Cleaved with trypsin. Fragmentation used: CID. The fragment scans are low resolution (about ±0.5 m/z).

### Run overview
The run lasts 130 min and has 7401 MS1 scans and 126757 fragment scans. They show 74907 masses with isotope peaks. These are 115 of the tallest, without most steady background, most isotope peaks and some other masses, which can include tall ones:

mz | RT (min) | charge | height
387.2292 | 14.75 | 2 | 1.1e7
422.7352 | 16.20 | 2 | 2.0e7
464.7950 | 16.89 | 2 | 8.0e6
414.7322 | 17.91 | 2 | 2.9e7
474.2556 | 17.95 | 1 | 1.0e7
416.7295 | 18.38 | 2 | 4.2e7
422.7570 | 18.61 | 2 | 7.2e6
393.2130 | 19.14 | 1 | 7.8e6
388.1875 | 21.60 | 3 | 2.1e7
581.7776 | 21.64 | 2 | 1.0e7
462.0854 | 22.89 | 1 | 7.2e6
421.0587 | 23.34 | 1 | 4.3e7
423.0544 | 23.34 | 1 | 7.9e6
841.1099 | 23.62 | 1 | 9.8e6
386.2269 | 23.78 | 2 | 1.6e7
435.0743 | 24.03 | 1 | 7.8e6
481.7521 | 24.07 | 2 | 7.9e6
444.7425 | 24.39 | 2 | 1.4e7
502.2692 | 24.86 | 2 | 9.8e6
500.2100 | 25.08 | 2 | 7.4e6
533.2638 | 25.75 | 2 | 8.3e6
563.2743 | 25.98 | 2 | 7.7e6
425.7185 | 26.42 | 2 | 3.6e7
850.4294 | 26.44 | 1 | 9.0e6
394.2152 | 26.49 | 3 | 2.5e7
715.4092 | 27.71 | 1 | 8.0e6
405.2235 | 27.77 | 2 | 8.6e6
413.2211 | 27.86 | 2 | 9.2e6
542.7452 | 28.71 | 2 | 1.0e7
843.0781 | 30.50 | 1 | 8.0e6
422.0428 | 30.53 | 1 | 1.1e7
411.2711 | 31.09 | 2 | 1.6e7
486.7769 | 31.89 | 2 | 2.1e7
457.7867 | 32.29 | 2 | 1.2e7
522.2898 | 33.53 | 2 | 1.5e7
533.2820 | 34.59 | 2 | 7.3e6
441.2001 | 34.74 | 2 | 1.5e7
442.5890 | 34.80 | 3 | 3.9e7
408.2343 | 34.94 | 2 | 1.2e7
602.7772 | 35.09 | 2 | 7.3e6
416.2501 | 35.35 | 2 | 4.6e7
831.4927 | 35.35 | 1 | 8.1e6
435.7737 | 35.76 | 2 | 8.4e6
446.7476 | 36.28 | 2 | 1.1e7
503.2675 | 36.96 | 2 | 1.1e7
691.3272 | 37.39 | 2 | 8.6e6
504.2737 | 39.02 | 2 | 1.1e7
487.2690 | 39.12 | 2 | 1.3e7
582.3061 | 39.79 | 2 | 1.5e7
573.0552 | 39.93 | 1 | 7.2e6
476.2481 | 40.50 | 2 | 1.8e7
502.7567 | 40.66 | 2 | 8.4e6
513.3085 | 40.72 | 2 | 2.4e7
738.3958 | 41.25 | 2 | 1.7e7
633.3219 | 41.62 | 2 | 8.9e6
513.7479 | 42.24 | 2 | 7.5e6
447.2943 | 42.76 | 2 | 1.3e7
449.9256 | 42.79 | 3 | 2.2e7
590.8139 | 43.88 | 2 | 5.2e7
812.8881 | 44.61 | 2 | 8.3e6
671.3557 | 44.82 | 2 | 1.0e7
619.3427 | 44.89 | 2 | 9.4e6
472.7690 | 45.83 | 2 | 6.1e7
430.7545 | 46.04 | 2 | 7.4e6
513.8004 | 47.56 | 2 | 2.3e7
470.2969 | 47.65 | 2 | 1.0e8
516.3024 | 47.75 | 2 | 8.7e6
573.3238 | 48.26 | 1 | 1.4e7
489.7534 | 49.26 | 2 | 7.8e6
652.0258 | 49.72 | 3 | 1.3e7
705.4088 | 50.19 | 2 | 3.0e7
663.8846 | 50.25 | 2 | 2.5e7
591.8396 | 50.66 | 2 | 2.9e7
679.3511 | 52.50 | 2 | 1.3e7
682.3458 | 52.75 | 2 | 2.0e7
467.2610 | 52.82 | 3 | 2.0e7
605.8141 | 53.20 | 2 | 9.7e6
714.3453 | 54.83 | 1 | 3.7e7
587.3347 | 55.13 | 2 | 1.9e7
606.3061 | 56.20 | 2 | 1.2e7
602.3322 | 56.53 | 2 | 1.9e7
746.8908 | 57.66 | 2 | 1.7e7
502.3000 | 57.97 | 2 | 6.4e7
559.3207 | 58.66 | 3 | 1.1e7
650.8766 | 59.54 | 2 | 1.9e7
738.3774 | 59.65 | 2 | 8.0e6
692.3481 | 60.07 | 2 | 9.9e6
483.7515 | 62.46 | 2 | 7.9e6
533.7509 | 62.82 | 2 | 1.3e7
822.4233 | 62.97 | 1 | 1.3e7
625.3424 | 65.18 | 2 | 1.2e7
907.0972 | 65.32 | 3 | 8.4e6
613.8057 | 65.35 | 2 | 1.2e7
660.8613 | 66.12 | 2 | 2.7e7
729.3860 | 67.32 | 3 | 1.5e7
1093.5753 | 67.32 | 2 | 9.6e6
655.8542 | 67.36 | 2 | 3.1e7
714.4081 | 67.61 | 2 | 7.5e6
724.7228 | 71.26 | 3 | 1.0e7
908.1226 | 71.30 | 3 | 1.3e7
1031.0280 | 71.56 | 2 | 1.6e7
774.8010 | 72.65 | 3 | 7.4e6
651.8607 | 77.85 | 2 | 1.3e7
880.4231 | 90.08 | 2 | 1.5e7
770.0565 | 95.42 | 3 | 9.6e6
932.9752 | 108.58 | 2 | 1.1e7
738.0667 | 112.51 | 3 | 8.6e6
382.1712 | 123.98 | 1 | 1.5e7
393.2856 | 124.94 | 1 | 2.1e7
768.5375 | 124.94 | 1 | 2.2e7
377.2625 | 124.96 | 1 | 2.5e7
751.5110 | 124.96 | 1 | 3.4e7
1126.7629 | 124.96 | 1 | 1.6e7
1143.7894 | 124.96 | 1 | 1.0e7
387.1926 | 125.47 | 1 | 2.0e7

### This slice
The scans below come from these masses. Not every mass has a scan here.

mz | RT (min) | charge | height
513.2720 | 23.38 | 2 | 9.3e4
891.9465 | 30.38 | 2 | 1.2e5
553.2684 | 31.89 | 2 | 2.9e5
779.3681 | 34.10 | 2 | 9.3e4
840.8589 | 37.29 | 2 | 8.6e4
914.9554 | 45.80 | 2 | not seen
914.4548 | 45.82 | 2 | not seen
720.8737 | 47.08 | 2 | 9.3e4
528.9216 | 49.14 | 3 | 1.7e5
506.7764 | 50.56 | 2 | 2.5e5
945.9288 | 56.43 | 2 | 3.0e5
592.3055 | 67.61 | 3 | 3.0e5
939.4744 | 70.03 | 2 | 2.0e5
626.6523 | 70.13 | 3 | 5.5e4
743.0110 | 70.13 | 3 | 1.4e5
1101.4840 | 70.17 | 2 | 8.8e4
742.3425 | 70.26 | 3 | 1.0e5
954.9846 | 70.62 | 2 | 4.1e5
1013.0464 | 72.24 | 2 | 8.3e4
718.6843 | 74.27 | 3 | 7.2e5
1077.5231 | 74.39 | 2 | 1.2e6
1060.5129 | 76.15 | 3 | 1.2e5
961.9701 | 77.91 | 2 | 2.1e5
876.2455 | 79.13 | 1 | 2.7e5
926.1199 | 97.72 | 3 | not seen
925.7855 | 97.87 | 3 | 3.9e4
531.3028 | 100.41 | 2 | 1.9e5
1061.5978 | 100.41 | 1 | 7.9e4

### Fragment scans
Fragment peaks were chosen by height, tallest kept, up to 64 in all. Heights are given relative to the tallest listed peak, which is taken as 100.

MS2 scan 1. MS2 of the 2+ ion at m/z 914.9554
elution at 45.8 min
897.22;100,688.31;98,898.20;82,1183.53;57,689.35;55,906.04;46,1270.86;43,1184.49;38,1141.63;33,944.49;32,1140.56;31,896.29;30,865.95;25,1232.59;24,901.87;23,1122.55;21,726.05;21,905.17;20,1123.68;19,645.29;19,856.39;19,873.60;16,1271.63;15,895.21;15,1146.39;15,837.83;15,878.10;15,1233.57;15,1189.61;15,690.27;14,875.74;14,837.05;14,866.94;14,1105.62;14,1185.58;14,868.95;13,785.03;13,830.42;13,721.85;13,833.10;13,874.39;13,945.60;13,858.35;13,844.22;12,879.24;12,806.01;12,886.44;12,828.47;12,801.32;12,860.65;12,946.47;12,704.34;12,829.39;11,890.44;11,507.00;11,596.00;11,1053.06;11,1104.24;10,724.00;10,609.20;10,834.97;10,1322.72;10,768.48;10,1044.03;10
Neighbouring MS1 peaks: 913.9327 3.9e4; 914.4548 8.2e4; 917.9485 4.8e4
Best hit: AVSTASQPLDGLPGQAC(+57.02)R isolated at M+1
Match confidence: fairly high, 90%
Assigned peaks: y6 (688.31) | y7 (801.32) | y8 (858.35) | y11 (1183.53) | b7 (645.29) | b12 (1140.56) | b12-H2O (1122.55) | y6 iso1 (689.35) | b12-H2O iso1 (1123.68) | y11 iso1 (1184.49)

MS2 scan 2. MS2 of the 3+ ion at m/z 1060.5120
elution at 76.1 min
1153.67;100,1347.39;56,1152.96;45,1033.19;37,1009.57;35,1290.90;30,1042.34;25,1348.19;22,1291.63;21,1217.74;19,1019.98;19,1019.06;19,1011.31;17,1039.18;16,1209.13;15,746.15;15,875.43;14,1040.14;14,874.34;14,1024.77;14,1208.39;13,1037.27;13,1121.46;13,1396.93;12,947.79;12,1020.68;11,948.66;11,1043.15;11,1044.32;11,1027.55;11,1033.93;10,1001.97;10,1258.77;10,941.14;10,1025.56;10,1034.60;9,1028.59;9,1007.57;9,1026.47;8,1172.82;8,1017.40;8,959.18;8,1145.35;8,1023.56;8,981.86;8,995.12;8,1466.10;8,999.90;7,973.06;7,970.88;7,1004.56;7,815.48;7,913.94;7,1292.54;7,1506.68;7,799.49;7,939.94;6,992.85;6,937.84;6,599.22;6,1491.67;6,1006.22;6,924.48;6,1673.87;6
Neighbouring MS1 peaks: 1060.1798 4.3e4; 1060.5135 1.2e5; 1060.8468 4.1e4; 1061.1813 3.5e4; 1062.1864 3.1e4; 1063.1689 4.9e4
Best hit: C(+57.02)PEVLFQPSLIGMEAPGIHETTYNSIM(+15.99)K isolated at M+1
Match confidence: medium, 70%
Alternatives: C(+57.02)PEVLFQ(+0.98)PSLIGMEAPGIHETTYNSIM(+15.99)K [very low, 5%]; C(+57.02)PEVLFQ(+0.98)PSIIGMEAPGIHETTYNSIM(+15.99)K [very low, 5%]; another sequence or form [very low, 20%]
Assigned peaks, taking the likeliest candidate: y13 (1506.68) | y17(2+) (947.79) | y18(2+) (1004.56) | y21(2+) (1152.96) | y23(2+) (1290.90) | y24(2+) (1347.39) | y25(2+) (1396.93) | b5 (599.22) | b7 (874.34) | b17(2+) (913.94) | b19(2+) (1039.18)

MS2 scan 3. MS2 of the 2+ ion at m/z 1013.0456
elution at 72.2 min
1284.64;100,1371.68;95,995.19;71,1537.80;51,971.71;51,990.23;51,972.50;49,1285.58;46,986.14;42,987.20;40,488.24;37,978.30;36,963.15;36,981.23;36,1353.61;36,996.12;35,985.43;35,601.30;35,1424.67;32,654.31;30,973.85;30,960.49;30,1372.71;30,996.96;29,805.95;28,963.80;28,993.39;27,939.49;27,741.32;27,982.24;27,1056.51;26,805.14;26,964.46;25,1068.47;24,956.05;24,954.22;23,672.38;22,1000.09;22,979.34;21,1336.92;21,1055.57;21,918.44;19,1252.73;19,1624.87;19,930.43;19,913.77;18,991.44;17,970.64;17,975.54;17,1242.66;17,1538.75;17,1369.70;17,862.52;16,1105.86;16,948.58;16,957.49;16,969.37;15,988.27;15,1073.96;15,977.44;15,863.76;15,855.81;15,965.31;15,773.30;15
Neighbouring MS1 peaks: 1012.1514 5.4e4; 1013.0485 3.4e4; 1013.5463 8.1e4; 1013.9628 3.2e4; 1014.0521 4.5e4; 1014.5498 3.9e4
Best hit: AAALLDVSPVTDVTAISEPR
Match confidence: fairly high, 90%
Assigned peaks: y4 (488.24) | y5 (601.30) | y6 (672.38) | y7 (773.30) | y12 (1284.64) | y13 (1371.68) | y19(2+) (977.44) | b7 (654.31) | b8 (741.32) | b13 (1252.73) | b14 (1353.61) | b15 (1424.67) | b16 (1537.80) | b17 (1624.87) | y12 iso1 (1285.58) | y13 iso1 (1372.71) | b16 iso1 (1538.75)

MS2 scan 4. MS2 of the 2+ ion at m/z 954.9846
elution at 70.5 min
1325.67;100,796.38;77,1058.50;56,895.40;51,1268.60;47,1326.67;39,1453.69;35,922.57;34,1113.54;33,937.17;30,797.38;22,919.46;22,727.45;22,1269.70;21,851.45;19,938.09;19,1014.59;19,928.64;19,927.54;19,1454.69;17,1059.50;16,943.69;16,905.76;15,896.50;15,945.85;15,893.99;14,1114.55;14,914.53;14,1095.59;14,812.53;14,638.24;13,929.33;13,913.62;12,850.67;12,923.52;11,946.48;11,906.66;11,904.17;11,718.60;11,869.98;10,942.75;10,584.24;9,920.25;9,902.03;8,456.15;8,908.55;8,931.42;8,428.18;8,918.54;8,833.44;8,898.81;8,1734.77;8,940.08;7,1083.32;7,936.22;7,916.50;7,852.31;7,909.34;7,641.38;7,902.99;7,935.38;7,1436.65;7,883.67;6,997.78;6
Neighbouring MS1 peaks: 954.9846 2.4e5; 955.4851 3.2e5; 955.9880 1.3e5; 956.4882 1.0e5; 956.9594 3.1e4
Best hit: GLDGIQGPIYVGTGC(+57.02)VFR
Match confidence: medium, 80%
Alternatives: GLDGLQGPIYVGTGC(+57.02)VFR [very low, 15%]
The sequence fits with Ile and with Leu.
Assigned peaks, taking the likeliest candidate: y5 (638.24) | y7 (796.38) | y8 (895.40) | y9 (1058.50) | y11 (1268.60) | y12 (1325.67) | y13 (1453.69) | y13(2+) (727.45) | y15(2+) (812.53) | y16(2+) (869.98) | b5 (456.15) | b6 (584.24) | b7 (641.38) | b9 (851.45) | b10 (1014.59) | b11 (1113.54) | b17 (1734.77) | y13-NH3 (1436.65) | y13-H2O(2+) (718.60) | b9-H2O (833.44) | b11-H2O (1095.59) | a5 (428.18) | prec-H2O(2+) (945.85) | y7 iso1 (797.38) | b9 iso1 (852.31) | y8 iso1 (896.50) | y9 iso1 (1059.50) | b11 iso1 (1114.55) | y11 iso1 (1269.70) | y12 iso1 (1326.67) | y13 iso1 (1454.69)

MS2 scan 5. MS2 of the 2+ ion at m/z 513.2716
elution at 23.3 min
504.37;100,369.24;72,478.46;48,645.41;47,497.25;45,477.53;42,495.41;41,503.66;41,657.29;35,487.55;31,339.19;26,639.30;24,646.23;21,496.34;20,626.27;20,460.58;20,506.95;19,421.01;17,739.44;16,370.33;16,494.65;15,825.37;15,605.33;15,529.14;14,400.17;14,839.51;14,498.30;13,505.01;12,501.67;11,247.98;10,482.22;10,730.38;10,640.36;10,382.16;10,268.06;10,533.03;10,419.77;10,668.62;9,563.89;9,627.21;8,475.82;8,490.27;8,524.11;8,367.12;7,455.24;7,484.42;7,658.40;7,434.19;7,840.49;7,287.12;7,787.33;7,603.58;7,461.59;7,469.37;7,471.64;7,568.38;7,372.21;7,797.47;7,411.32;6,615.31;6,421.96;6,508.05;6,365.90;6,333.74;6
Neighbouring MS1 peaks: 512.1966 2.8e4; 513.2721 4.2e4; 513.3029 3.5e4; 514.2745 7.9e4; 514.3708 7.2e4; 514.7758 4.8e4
Best hit: TGGALEGAPPR
Match confidence: fairly high, 90%
Assigned peaks: y3 (369.24) | y5 (497.25) | y6 (626.27) | y7 (739.44) | y9(2+) (434.19) | b4 (287.12) | b5 (400.17) | b6 (529.14) | b8 (657.29) | b5-H2O (382.16) | b7-H2O (568.38) | b8-H2O (639.30) | a5 (372.21) | prec-H2O(2+) (504.37) | y5 iso1 (498.30) | y6 iso1 (627.21) | b8-H2O iso1 (640.36) | b8 iso1 (658.40)

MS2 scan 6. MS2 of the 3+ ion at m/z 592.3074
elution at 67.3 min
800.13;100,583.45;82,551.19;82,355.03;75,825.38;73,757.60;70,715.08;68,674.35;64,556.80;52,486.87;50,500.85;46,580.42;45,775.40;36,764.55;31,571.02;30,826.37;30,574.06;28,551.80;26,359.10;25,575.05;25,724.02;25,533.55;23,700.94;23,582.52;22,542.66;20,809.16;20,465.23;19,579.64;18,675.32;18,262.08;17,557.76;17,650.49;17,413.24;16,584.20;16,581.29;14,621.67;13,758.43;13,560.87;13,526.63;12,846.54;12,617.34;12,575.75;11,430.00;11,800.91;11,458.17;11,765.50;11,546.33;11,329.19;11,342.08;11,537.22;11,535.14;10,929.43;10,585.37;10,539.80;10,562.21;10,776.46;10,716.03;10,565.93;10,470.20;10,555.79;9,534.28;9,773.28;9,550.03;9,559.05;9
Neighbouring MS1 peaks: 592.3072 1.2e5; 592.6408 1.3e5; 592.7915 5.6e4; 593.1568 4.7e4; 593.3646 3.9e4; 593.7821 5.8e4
Best hit: SAAVETVEAAATGELLDK
Match confidence: high, 99%
Assigned peaks: y2 (262.08) | y5 (617.34) | y6 (674.35) | y7 (775.40) | y8 (846.54) | y14(2+) (724.02) | y16(2+) (809.16) | b4 (329.19) | b5 (458.17) | b9(2+) (430.00) | b10 (929.43) | b10(2+) (465.23) | b11(2+) (500.85) | b12(2+) (551.19) | b15(2+) (700.94) | b16(2+) (757.60) | b13-H2O(2+) (571.02) | y6 iso1 (675.32) | y7 iso1 (776.46)

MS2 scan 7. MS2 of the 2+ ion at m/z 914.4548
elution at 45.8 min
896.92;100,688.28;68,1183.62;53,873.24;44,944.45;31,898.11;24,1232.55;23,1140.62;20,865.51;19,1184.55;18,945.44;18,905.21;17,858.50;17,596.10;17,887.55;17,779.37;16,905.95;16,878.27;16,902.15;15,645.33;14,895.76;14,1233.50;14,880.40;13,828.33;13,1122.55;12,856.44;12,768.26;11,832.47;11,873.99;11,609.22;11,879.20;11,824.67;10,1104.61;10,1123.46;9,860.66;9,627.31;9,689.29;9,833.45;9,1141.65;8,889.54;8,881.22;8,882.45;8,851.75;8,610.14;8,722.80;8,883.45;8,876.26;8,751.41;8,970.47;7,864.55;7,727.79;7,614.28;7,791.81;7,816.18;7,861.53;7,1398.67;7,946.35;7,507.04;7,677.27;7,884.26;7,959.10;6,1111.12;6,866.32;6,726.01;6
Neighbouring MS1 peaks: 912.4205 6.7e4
Best hit: AVSTASQPLDGLPGQAC(+57.02)R
Match confidence: fairly high, 90%
Assigned peaks: y6 (688.28) | y8 (858.50) | y11 (1183.62) | y13 (1398.67) | b7 (645.33) | b10 (970.47) | b12 (1140.62) | b7-H2O (627.31) | b12-H2O (1122.55) | y6 iso1 (689.29) | b12-H2O iso1 (1123.46) | b12 iso1 (1141.65) | y11 iso1 (1184.55)

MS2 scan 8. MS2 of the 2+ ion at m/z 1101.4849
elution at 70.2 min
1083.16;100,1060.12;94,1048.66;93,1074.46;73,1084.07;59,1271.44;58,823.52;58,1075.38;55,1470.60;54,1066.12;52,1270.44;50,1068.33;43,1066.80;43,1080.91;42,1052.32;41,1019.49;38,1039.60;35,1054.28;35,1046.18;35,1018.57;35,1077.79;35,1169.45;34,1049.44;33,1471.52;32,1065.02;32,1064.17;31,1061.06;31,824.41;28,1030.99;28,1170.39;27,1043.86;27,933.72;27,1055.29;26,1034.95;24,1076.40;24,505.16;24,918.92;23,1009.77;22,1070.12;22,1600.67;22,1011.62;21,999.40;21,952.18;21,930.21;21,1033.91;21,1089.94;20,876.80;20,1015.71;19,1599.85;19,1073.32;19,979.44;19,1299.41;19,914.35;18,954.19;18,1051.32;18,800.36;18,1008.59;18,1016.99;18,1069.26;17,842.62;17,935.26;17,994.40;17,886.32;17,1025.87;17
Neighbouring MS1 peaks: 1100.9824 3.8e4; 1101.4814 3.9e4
Best hit: GLFNGLESLTDC(+57.02)C(+57.02)GGDGTTAR isolated at M+1
Match confidence: fairly high, 85%
Alternatives: another sequence or form [very low, 15%]
Assigned peaks: y5 (505.16) | y10 (1054.28) | y11 (1169.45) | y12 (1270.44) | y14 (1470.60) | y15 (1599.85) | b9-NH3 (914.35) | b8-H2O or y15(2+) (800.36) | y10 iso1 (1055.29) | y11 iso1 (1170.39) | y14 iso1 (1471.52) | y15 iso1 (1600.67)

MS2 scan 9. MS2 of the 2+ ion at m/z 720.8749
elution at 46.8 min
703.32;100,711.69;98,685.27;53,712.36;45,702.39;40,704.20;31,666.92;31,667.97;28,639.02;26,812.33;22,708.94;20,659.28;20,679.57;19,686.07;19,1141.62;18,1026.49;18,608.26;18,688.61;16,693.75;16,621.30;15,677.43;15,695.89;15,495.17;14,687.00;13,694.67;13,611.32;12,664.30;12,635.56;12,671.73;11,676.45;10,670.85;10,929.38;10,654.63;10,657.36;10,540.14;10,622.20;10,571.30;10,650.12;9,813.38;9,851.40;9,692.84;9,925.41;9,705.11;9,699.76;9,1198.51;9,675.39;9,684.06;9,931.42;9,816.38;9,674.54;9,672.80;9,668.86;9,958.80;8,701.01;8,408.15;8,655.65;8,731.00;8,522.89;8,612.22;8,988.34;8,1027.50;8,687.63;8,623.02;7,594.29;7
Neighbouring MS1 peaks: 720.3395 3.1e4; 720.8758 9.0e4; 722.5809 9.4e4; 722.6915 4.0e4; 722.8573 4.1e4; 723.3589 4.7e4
Best hit: QGNPDLIGTGALER
Match confidence: low, 60%
Alternatives: another sequence or form [low, 40%]
Assigned peaks: y7 (703.32) | y8 (816.38) | y9 (929.38) | y10(2+) (522.89) | y11 (1141.62) | y11(2+) (571.30) | b5-NH3 (495.17) | b6-NH3 (608.26) | prec-H2O(2+) (711.69) | y7 iso1 (704.20)

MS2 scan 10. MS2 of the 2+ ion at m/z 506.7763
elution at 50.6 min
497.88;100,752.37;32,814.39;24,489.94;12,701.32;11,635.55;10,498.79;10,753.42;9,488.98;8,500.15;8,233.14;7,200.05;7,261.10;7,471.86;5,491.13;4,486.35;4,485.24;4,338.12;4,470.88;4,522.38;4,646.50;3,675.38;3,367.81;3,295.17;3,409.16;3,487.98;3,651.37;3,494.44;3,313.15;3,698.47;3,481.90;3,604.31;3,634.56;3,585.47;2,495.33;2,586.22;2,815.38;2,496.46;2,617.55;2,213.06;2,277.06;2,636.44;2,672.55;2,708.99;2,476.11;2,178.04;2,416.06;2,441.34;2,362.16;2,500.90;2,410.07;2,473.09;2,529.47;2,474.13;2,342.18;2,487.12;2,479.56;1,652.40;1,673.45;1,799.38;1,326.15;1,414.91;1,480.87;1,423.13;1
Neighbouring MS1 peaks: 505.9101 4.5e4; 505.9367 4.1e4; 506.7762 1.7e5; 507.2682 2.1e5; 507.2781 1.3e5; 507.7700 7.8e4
Best hit: LFTELAYR
Match confidence: high, 99%
Assigned peaks: y2 (338.12) | y3 (409.16) | y4 (522.38) | y5 (651.37) | y6 (752.37) | b2 (261.10) | b5 (604.31) | b6 (675.38) | b5-H2O (586.22) | a2 (233.14) | prec-H2O(2+) (497.88) | y5 iso1 (652.40) | y6 iso1 (753.42)

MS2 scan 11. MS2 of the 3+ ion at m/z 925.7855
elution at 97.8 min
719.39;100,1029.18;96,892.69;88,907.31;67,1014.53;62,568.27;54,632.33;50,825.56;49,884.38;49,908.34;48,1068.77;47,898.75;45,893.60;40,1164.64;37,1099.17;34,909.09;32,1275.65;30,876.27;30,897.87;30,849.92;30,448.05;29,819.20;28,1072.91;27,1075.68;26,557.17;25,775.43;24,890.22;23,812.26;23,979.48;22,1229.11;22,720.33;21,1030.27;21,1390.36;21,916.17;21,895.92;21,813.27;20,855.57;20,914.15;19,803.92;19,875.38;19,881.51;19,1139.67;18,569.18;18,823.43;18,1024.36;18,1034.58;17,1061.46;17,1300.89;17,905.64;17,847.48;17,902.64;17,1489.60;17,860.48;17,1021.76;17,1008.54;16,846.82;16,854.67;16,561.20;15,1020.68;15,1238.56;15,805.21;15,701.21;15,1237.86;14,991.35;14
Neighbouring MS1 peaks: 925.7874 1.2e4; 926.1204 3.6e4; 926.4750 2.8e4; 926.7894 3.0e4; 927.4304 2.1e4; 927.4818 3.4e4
Best hit: WNAPVPEDSSLLYELADGVSAIEGSR
Match confidence: fairly high, 90%
Assigned peaks: y4 (448.05) | y5 (561.20) | y6 (632.33) | y7 (719.39) | y9 (875.38) | y11 (1061.46) | y16(2+) (846.82) | y19(2+) (991.35) | y24(2+) (1238.56) | b5 (568.27) | b19(2+) (1029.18) | b22(2+) (1164.64) | b16-H2O(2+) (884.38) | b21-H2O(2+) (1099.17) | b18(2+) or b9-NH3 (979.48) | b23(2+) or y24-H2O(2+) (1229.11) | b5 iso1 (569.18) | y7 iso1 (720.33)

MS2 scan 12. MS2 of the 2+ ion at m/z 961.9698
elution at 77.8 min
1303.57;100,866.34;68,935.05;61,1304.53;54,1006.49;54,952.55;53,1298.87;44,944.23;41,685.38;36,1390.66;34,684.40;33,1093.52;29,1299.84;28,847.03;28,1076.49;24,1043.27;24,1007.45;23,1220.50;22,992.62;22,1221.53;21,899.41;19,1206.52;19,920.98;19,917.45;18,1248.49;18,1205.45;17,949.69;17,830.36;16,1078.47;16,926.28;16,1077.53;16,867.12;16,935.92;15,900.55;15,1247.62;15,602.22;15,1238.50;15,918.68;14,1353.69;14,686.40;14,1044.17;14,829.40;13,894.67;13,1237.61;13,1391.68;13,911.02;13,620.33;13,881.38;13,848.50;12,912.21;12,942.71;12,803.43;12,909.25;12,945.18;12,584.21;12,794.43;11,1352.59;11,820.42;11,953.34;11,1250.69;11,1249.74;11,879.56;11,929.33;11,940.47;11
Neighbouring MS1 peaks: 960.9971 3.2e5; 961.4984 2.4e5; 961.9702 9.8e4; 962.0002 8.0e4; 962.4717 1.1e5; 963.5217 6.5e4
Best hit: VMSSGASPLSPDVMEFLR
Match confidence: high, 99%
Assigned peaks: y6 (794.43) | y8 (1006.49) | y9 (1093.52) | y10 (1206.52) | y11 (1303.57) | y12 (1390.66) | y15(2+) (803.43) | y16(2+) (847.03) | b7 (620.33) | b9 (830.36) | b10 (917.45) | y9-NH3 (1076.49) | b7-H2O (602.22) | b10-H2O (899.41) | prec-H2O(2+) (952.55) | y8 iso1 (1007.45) | y9-NH3 iso1 (1077.53) | y11 iso1 (1304.53) | y12 iso1 (1391.68)

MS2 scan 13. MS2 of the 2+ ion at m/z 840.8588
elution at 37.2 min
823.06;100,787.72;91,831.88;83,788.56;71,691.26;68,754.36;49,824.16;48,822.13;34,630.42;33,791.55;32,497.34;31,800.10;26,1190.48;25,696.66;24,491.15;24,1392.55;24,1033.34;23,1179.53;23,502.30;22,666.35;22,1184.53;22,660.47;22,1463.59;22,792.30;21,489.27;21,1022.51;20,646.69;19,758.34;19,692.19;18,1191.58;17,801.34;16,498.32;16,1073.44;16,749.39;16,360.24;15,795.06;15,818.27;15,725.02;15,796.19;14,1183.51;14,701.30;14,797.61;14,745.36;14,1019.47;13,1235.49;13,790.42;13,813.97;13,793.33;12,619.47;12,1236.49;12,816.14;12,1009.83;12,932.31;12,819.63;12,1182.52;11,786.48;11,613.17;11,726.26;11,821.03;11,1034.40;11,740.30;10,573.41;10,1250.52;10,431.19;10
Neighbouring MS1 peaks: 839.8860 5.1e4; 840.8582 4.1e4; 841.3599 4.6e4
Best hit: (+42.01)-MDSGGGDSSGSAGAAAAAAK
Match confidence: high, 99%
Assigned peaks: y4 (360.24) | y5 (431.19) | y6 (502.30) | y7 (573.41) | y8 (630.42) | y9 (701.30) | y13 (1019.47) | y15 (1191.58) | y19(2+) (754.36) | b8 (749.39) | b14 (1179.53) | b15 (1250.52) | b17 (1392.55) | b18 (1463.59) | b9-H2O (818.27) | b12-H2O (1033.34) | prec-H2O(2+) (831.88) | b12-H2O iso1 (1034.40)

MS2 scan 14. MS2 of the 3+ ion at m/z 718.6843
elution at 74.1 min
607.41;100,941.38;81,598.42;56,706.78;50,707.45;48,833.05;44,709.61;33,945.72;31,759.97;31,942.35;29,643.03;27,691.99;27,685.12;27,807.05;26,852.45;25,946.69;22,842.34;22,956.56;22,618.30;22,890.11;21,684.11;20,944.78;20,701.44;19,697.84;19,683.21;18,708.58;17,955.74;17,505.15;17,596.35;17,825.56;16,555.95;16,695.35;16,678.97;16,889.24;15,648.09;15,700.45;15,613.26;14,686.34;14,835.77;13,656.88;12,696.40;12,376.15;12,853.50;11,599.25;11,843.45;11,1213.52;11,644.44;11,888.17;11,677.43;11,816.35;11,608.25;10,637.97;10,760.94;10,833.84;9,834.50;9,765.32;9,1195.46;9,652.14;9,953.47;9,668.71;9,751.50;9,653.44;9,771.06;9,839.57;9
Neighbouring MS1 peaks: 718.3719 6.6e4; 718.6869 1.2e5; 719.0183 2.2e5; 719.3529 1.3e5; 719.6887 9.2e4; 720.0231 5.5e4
Best hit: GPAPYNLEVPTYSFLEDNK
Match confidence: fairly high, 90%
Assigned peaks: y3 (376.15) | y4 (505.15) | y5 (618.30) | y6 (765.32) | y7 (852.45) | y10 (1213.52) | y10(2+) (607.41) | y11(2+) (656.88) | b8 (842.34) | b9 (941.38) | b12(2+) (652.14) | b15(2+) (825.56) | b16(2+) (890.11) | y10-H2O(2+) (598.42) | b14-H2O(2+) (759.97) | b13(2+) or b7-H2O (695.35) | b8 iso1 (843.45) | y7 iso1 (853.50) | b9 iso1 (942.35)

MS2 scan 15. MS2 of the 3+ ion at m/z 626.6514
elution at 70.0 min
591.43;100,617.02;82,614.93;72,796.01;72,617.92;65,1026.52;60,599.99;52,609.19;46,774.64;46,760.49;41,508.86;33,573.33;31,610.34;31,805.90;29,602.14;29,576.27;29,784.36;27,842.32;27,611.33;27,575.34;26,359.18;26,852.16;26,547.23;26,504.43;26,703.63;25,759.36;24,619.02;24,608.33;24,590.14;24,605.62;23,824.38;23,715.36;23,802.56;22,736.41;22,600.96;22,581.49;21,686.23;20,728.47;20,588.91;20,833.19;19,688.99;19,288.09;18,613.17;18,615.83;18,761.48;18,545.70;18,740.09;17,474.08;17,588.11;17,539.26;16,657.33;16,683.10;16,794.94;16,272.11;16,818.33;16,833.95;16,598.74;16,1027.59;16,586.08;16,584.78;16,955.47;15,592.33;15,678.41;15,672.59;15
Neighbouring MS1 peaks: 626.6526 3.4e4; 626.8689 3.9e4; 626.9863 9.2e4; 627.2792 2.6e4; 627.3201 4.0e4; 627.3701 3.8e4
Best hit: IVN(+0.98)AGGEC(+57.02)LTFDQLALR
Match confidence: fairly high, 90%
Assigned peaks: y2 (288.09) | y3 (359.18) | y6 (715.36) | b10(2+) (508.86) | b14(2+) (760.49) | b15(2+) (796.01) | b11-H2O(2+) (573.33)

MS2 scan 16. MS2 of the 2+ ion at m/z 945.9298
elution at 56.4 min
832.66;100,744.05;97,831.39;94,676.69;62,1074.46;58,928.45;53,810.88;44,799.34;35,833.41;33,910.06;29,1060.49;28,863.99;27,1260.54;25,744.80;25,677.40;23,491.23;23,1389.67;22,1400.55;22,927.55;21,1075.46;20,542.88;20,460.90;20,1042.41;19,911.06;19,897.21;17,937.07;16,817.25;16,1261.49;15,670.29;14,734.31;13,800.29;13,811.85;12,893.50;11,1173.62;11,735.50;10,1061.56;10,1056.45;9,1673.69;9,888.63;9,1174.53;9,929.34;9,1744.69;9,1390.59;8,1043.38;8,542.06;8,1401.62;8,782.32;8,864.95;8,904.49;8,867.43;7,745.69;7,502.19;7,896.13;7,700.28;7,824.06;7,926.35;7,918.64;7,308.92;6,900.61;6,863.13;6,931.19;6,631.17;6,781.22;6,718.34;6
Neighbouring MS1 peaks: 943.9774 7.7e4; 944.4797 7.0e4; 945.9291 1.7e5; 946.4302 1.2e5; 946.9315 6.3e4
Best hit: SDEAVESVENPGWC(+57.02)IAK
Match confidence: high, 99%
Assigned peaks: y4 (491.23) | y5 (677.40) | y6 (734.31) | y7 (831.39) | y9 (1074.46) | y10 (1173.62) | y11 (1260.54) | y12 (1389.67) | b5 (502.19) | b6 (631.17) | b7 (718.34) | b8 (817.25) | b10 (1060.49) | b13 (1400.55) | b15 (1673.69) | b16 (1744.69) | y9-H2O (1056.45) | y16-H2O(2+) (893.50) | b7-H2O (700.28) | b8-H2O (799.34) | b10-H2O (1042.41) | y8-NH3 or b9-H2O (928.45) | prec-H2O(2+) (937.07) | b8-H2O iso1 (800.29) | b10 iso1 (1061.56) | y9 iso1 (1075.46) | y10 iso1 (1174.53) | y11 iso1 (1261.49) | y12 iso1 (1390.59) | b13 iso1 (1401.62)

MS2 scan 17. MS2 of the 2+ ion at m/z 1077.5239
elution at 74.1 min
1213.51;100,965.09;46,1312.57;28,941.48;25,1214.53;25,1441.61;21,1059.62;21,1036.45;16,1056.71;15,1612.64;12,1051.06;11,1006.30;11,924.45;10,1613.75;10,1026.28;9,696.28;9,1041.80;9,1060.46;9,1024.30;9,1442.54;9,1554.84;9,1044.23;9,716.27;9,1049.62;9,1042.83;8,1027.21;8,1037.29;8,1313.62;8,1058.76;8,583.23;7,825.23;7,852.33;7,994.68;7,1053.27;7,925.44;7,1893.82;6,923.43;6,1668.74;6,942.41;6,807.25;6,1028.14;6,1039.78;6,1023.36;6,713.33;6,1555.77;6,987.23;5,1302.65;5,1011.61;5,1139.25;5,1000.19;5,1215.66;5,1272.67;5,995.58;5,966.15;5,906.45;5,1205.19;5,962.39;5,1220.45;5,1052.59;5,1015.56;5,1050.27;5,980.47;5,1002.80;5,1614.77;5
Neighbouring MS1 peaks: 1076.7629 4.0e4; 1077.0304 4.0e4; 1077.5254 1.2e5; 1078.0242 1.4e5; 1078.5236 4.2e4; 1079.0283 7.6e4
The same neutral mass as scan 14, in a different charge state and at about the same time. Recurring here: that scan's b9, y7 and y10.
Best hit: GPAPYNLEVPTYSFLEDNK
Match confidence: high, 99%
Assigned peaks: y7 (852.33) | y8 (1015.56) | y10 (1213.51) | y11 (1312.57) | y12 (1441.61) | y13 (1554.84) | y14 (1668.74) | y16(2+) (965.09) | b7 (713.33) | b9 (941.48) | b12 (1302.65) | b17 (1893.82) | b6-NH3 (583.23) | b7-NH3 (696.28) | b8-NH3 (825.23) | b9-H2O (923.43) | b9-NH3 (924.45) | b9-NH3 iso1 (925.44) | b9 iso1 (942.41) | y10 iso1 (1214.53) | y11 iso1 (1313.62) | y12 iso1 (1442.54) | y13 iso1 (1555.77)

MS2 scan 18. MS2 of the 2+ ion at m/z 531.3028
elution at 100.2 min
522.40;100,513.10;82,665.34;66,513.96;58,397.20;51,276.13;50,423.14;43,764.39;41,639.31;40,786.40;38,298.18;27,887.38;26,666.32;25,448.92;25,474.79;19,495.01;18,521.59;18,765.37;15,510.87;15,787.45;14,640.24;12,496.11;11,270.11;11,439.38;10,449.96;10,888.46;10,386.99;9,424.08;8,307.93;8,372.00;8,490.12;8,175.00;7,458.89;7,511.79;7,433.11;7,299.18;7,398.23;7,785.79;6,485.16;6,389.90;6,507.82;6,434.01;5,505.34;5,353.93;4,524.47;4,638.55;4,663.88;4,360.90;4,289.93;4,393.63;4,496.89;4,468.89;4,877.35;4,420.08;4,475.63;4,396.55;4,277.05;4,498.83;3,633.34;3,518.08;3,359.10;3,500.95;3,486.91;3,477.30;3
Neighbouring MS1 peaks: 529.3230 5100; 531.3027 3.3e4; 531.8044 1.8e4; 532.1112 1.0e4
Best hit: (+42.01)-AALVELFTR
Match confidence: fairly high, 95%
Assigned peaks: y1 (175.00) | y2 (276.13) | y3 (423.14) | y5 (665.34) | y6 (764.39) | y7(2+) (439.38) | y8(2+) (474.79) | b3 (298.18) | b4 (397.20) | b6 (639.31) | b7 (786.40) | b8 (887.38) | a3 (270.11) | prec-H2O(2+) (522.40) | b4 iso1 (398.23) | y3 iso1 (424.08) | b6 iso1 (640.24) | y5 iso1 (666.32) | y6 iso1 (765.37) | b7 iso1 (787.45) | b8 iso1 (888.46)

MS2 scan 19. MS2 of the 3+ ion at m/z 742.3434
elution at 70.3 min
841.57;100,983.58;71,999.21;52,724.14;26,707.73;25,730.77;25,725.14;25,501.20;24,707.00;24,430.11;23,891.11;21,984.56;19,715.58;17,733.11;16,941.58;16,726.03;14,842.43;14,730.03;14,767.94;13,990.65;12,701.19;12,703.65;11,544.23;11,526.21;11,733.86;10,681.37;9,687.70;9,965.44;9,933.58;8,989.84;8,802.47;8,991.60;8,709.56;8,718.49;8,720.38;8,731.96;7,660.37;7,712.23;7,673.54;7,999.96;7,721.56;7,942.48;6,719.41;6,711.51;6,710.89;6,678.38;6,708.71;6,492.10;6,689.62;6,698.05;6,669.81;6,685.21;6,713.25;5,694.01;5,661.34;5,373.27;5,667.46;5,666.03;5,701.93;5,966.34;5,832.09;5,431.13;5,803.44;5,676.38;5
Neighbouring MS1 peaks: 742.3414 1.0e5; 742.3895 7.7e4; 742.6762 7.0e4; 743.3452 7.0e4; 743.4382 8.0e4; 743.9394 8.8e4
Best hit: DLDTVFENDFHNPTFSAGAK
Match confidence: fairly high, 90%
Assigned peaks: y7 (681.37) | y13(2+) (703.65) | y14(2+) (767.94) | y15(2+) (841.57) | y16(2+) (891.11) | y17(2+) (941.58) | y18(2+) (999.21) | b5 (544.23) | b11(2+) (667.46) | b5-H2O (526.21)

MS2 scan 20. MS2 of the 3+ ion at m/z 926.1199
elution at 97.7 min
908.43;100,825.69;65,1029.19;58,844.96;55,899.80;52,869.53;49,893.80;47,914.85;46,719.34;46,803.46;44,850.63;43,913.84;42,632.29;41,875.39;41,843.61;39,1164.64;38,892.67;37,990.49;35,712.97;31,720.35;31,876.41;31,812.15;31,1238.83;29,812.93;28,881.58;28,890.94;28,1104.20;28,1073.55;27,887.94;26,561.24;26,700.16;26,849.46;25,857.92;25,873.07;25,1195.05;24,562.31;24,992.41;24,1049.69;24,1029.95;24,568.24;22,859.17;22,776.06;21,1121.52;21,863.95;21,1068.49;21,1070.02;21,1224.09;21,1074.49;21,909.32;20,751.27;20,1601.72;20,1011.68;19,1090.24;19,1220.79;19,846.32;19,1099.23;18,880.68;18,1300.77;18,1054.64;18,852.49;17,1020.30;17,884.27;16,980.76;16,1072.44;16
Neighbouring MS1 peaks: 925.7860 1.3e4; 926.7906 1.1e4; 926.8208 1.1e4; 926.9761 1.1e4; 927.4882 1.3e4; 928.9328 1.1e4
Best hit: WNAPVPEDSSLLYELADGVSAIEGSR isolated at M+1
Match confidence: fairly high, 90%
Assigned peaks: y5 (561.24) | y6 (632.29) | y7 (719.34) | y9 (875.39) | y10 (990.49) | y17(2+) (890.94) | b5 (568.24) | b14 (1601.72) | b15(2+) (857.92) | b16(2+) (893.80) | b19(2+) (1029.19) | b20(2+) (1072.44) | b22(2+) (1164.64) | b21-H2O(2+) (1099.23)

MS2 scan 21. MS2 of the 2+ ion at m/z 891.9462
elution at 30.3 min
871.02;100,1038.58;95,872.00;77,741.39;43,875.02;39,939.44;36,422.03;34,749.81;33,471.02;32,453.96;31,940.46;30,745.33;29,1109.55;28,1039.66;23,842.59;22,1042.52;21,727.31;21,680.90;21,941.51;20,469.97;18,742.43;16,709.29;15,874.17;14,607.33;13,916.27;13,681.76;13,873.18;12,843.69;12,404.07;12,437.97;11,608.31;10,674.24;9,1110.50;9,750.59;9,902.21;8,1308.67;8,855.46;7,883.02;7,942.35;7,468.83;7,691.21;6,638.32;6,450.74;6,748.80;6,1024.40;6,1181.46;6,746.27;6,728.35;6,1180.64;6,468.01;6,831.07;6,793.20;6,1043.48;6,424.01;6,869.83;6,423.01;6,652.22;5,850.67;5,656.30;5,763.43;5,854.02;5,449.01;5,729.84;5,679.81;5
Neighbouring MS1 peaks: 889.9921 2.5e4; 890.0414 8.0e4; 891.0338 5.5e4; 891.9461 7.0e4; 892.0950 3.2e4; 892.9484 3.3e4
Best hit: SSSAAAQAAPVTPPPTSDK
Match confidence: fairly high, 90%
Assigned peaks: y7 (741.39) | y10 (1038.58) | y11 (1109.55) | y12 (1180.64) | y13 (1308.67) | b5 (404.07) | b8 (674.24) | b9 (745.33) | b12 (1042.52) | b8-H2O (656.30) | b9-H2O (727.31) | y8 or b10 (842.59) | y9 or b11 (941.51) | prec-H2O(2+) (883.02) | y7 iso1 (742.43) | b9 iso1 (746.27) | y10 iso1 (1039.66) | b12 iso1 (1043.48) | y11 iso1 (1110.50)

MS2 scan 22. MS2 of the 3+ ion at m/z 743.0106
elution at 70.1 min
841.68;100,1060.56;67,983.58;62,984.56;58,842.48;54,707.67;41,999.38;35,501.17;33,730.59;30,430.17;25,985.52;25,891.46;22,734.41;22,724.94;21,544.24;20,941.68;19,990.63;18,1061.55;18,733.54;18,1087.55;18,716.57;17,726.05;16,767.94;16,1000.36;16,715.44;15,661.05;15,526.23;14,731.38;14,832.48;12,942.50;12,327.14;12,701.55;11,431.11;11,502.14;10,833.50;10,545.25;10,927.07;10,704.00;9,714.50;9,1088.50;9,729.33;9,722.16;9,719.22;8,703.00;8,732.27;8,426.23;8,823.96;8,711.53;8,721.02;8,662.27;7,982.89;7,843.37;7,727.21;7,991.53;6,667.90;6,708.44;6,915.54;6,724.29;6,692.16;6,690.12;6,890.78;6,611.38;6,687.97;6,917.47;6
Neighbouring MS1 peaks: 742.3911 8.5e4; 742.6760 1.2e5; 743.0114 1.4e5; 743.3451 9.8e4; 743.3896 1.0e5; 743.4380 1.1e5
Best hit: DLDTVFENDFHNPTFSAGAK isolated at M+2
Match confidence: medium, 80%
Alternatives: another sequence or form [very low, 20%]
Assigned peaks: y14(2+) (767.94) | y15(2+) (841.68) | y16(2+) (890.78) | y17(2+) (941.68) | y18(2+) (999.38) | b5 (544.24) | b12(2+) (724.29) | b5-H2O (526.23) | b8-NH3 (917.47) | b12-H2O(2+) (715.44) | b5 iso1 (545.25)

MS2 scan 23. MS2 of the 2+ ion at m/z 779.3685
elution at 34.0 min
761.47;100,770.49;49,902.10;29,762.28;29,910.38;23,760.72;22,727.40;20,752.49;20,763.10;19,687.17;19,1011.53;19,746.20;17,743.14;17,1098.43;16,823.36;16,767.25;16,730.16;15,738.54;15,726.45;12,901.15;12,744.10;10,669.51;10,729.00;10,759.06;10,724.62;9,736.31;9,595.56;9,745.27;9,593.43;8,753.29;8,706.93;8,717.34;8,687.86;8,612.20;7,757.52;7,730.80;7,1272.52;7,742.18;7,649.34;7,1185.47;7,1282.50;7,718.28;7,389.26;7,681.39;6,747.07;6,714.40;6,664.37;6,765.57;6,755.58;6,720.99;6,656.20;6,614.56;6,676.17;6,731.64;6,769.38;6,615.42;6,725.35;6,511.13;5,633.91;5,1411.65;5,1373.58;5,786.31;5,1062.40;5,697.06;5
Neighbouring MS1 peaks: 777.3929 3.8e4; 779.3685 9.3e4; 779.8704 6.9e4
Best hit: ALTSSSTSSSEMLEK
Match confidence: high, 99%
Assigned peaks: y3 (389.26) | y5 (649.34) | y6 (736.31) | y7 (823.36) | y8 (910.38) | y9 (1011.53) | y10 (1098.43) | y11 (1185.47) | y11(2+) (593.43) | y12 (1272.52) | y13 (1373.58) | y13(2+) (687.17) | b13 (1282.50) | b14 (1411.65) | b8-H2O (717.34) | prec-H2O(2+) (770.49)

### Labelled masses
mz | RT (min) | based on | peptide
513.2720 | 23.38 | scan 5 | TGGALEGAPPR
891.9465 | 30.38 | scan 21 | SSSAAAQAAPVTPPPTSDK
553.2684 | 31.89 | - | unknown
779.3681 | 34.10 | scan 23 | ALTSSSTSSSEMLEK
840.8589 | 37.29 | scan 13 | (+42.01)-MDSGGGDSSGSAGAAAAAAK
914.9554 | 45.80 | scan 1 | AVSTASQPLDGLPGQAC(+57.02)R isolated at M+1
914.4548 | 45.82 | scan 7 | AVSTASQPLDGLPGQAC(+57.02)R
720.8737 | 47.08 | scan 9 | QGNPDLIGTGALER (uncertain)
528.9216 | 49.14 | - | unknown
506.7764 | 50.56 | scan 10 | LFTELAYR
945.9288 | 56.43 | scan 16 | SDEAVESVENPGWC(+57.02)IAK
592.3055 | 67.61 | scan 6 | SAAVETVEAAATGELLDK
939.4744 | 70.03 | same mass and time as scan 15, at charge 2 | IVN(+0.98)AGGEC(+57.02)LTFDQLALR
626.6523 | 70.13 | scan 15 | IVN(+0.98)AGGEC(+57.02)LTFDQLALR
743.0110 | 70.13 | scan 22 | DLDTVFENDFHNPTFSAGAK isolated at M+2 (uncertain)
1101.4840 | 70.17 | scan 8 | GLFNGLESLTDC(+57.02)C(+57.02)GGDGTTAR isolated at M+1
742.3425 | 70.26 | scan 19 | DLDTVFENDFHNPTFSAGAK
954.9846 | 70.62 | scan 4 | GLDGIQGPIYVGTGC(+57.02)VFR (I or L uncertain)
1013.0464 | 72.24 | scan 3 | AAALLDVSPVTDVTAISEPR
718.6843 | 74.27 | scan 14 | GPAPYNLEVPTYSFLEDNK
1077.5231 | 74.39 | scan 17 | GPAPYNLEVPTYSFLEDNK
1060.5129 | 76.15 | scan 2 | C(+57.02)PEVLFQPSLIGMEAPGIHETTYNSIM(+15.99)K isolated at M+1 (I or L uncertain)
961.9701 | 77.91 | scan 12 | VMSSGASPLSPDVMEFLR
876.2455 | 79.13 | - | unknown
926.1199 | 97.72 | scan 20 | WNAPVPEDSSLLYELADGVSAIEGSR isolated at M+1
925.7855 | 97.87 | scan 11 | WNAPVPEDSSLLYELADGVSAIEGSR
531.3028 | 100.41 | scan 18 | (+42.01)-AALVELFTR
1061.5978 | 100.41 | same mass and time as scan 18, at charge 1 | (+42.01)-AALVELFTR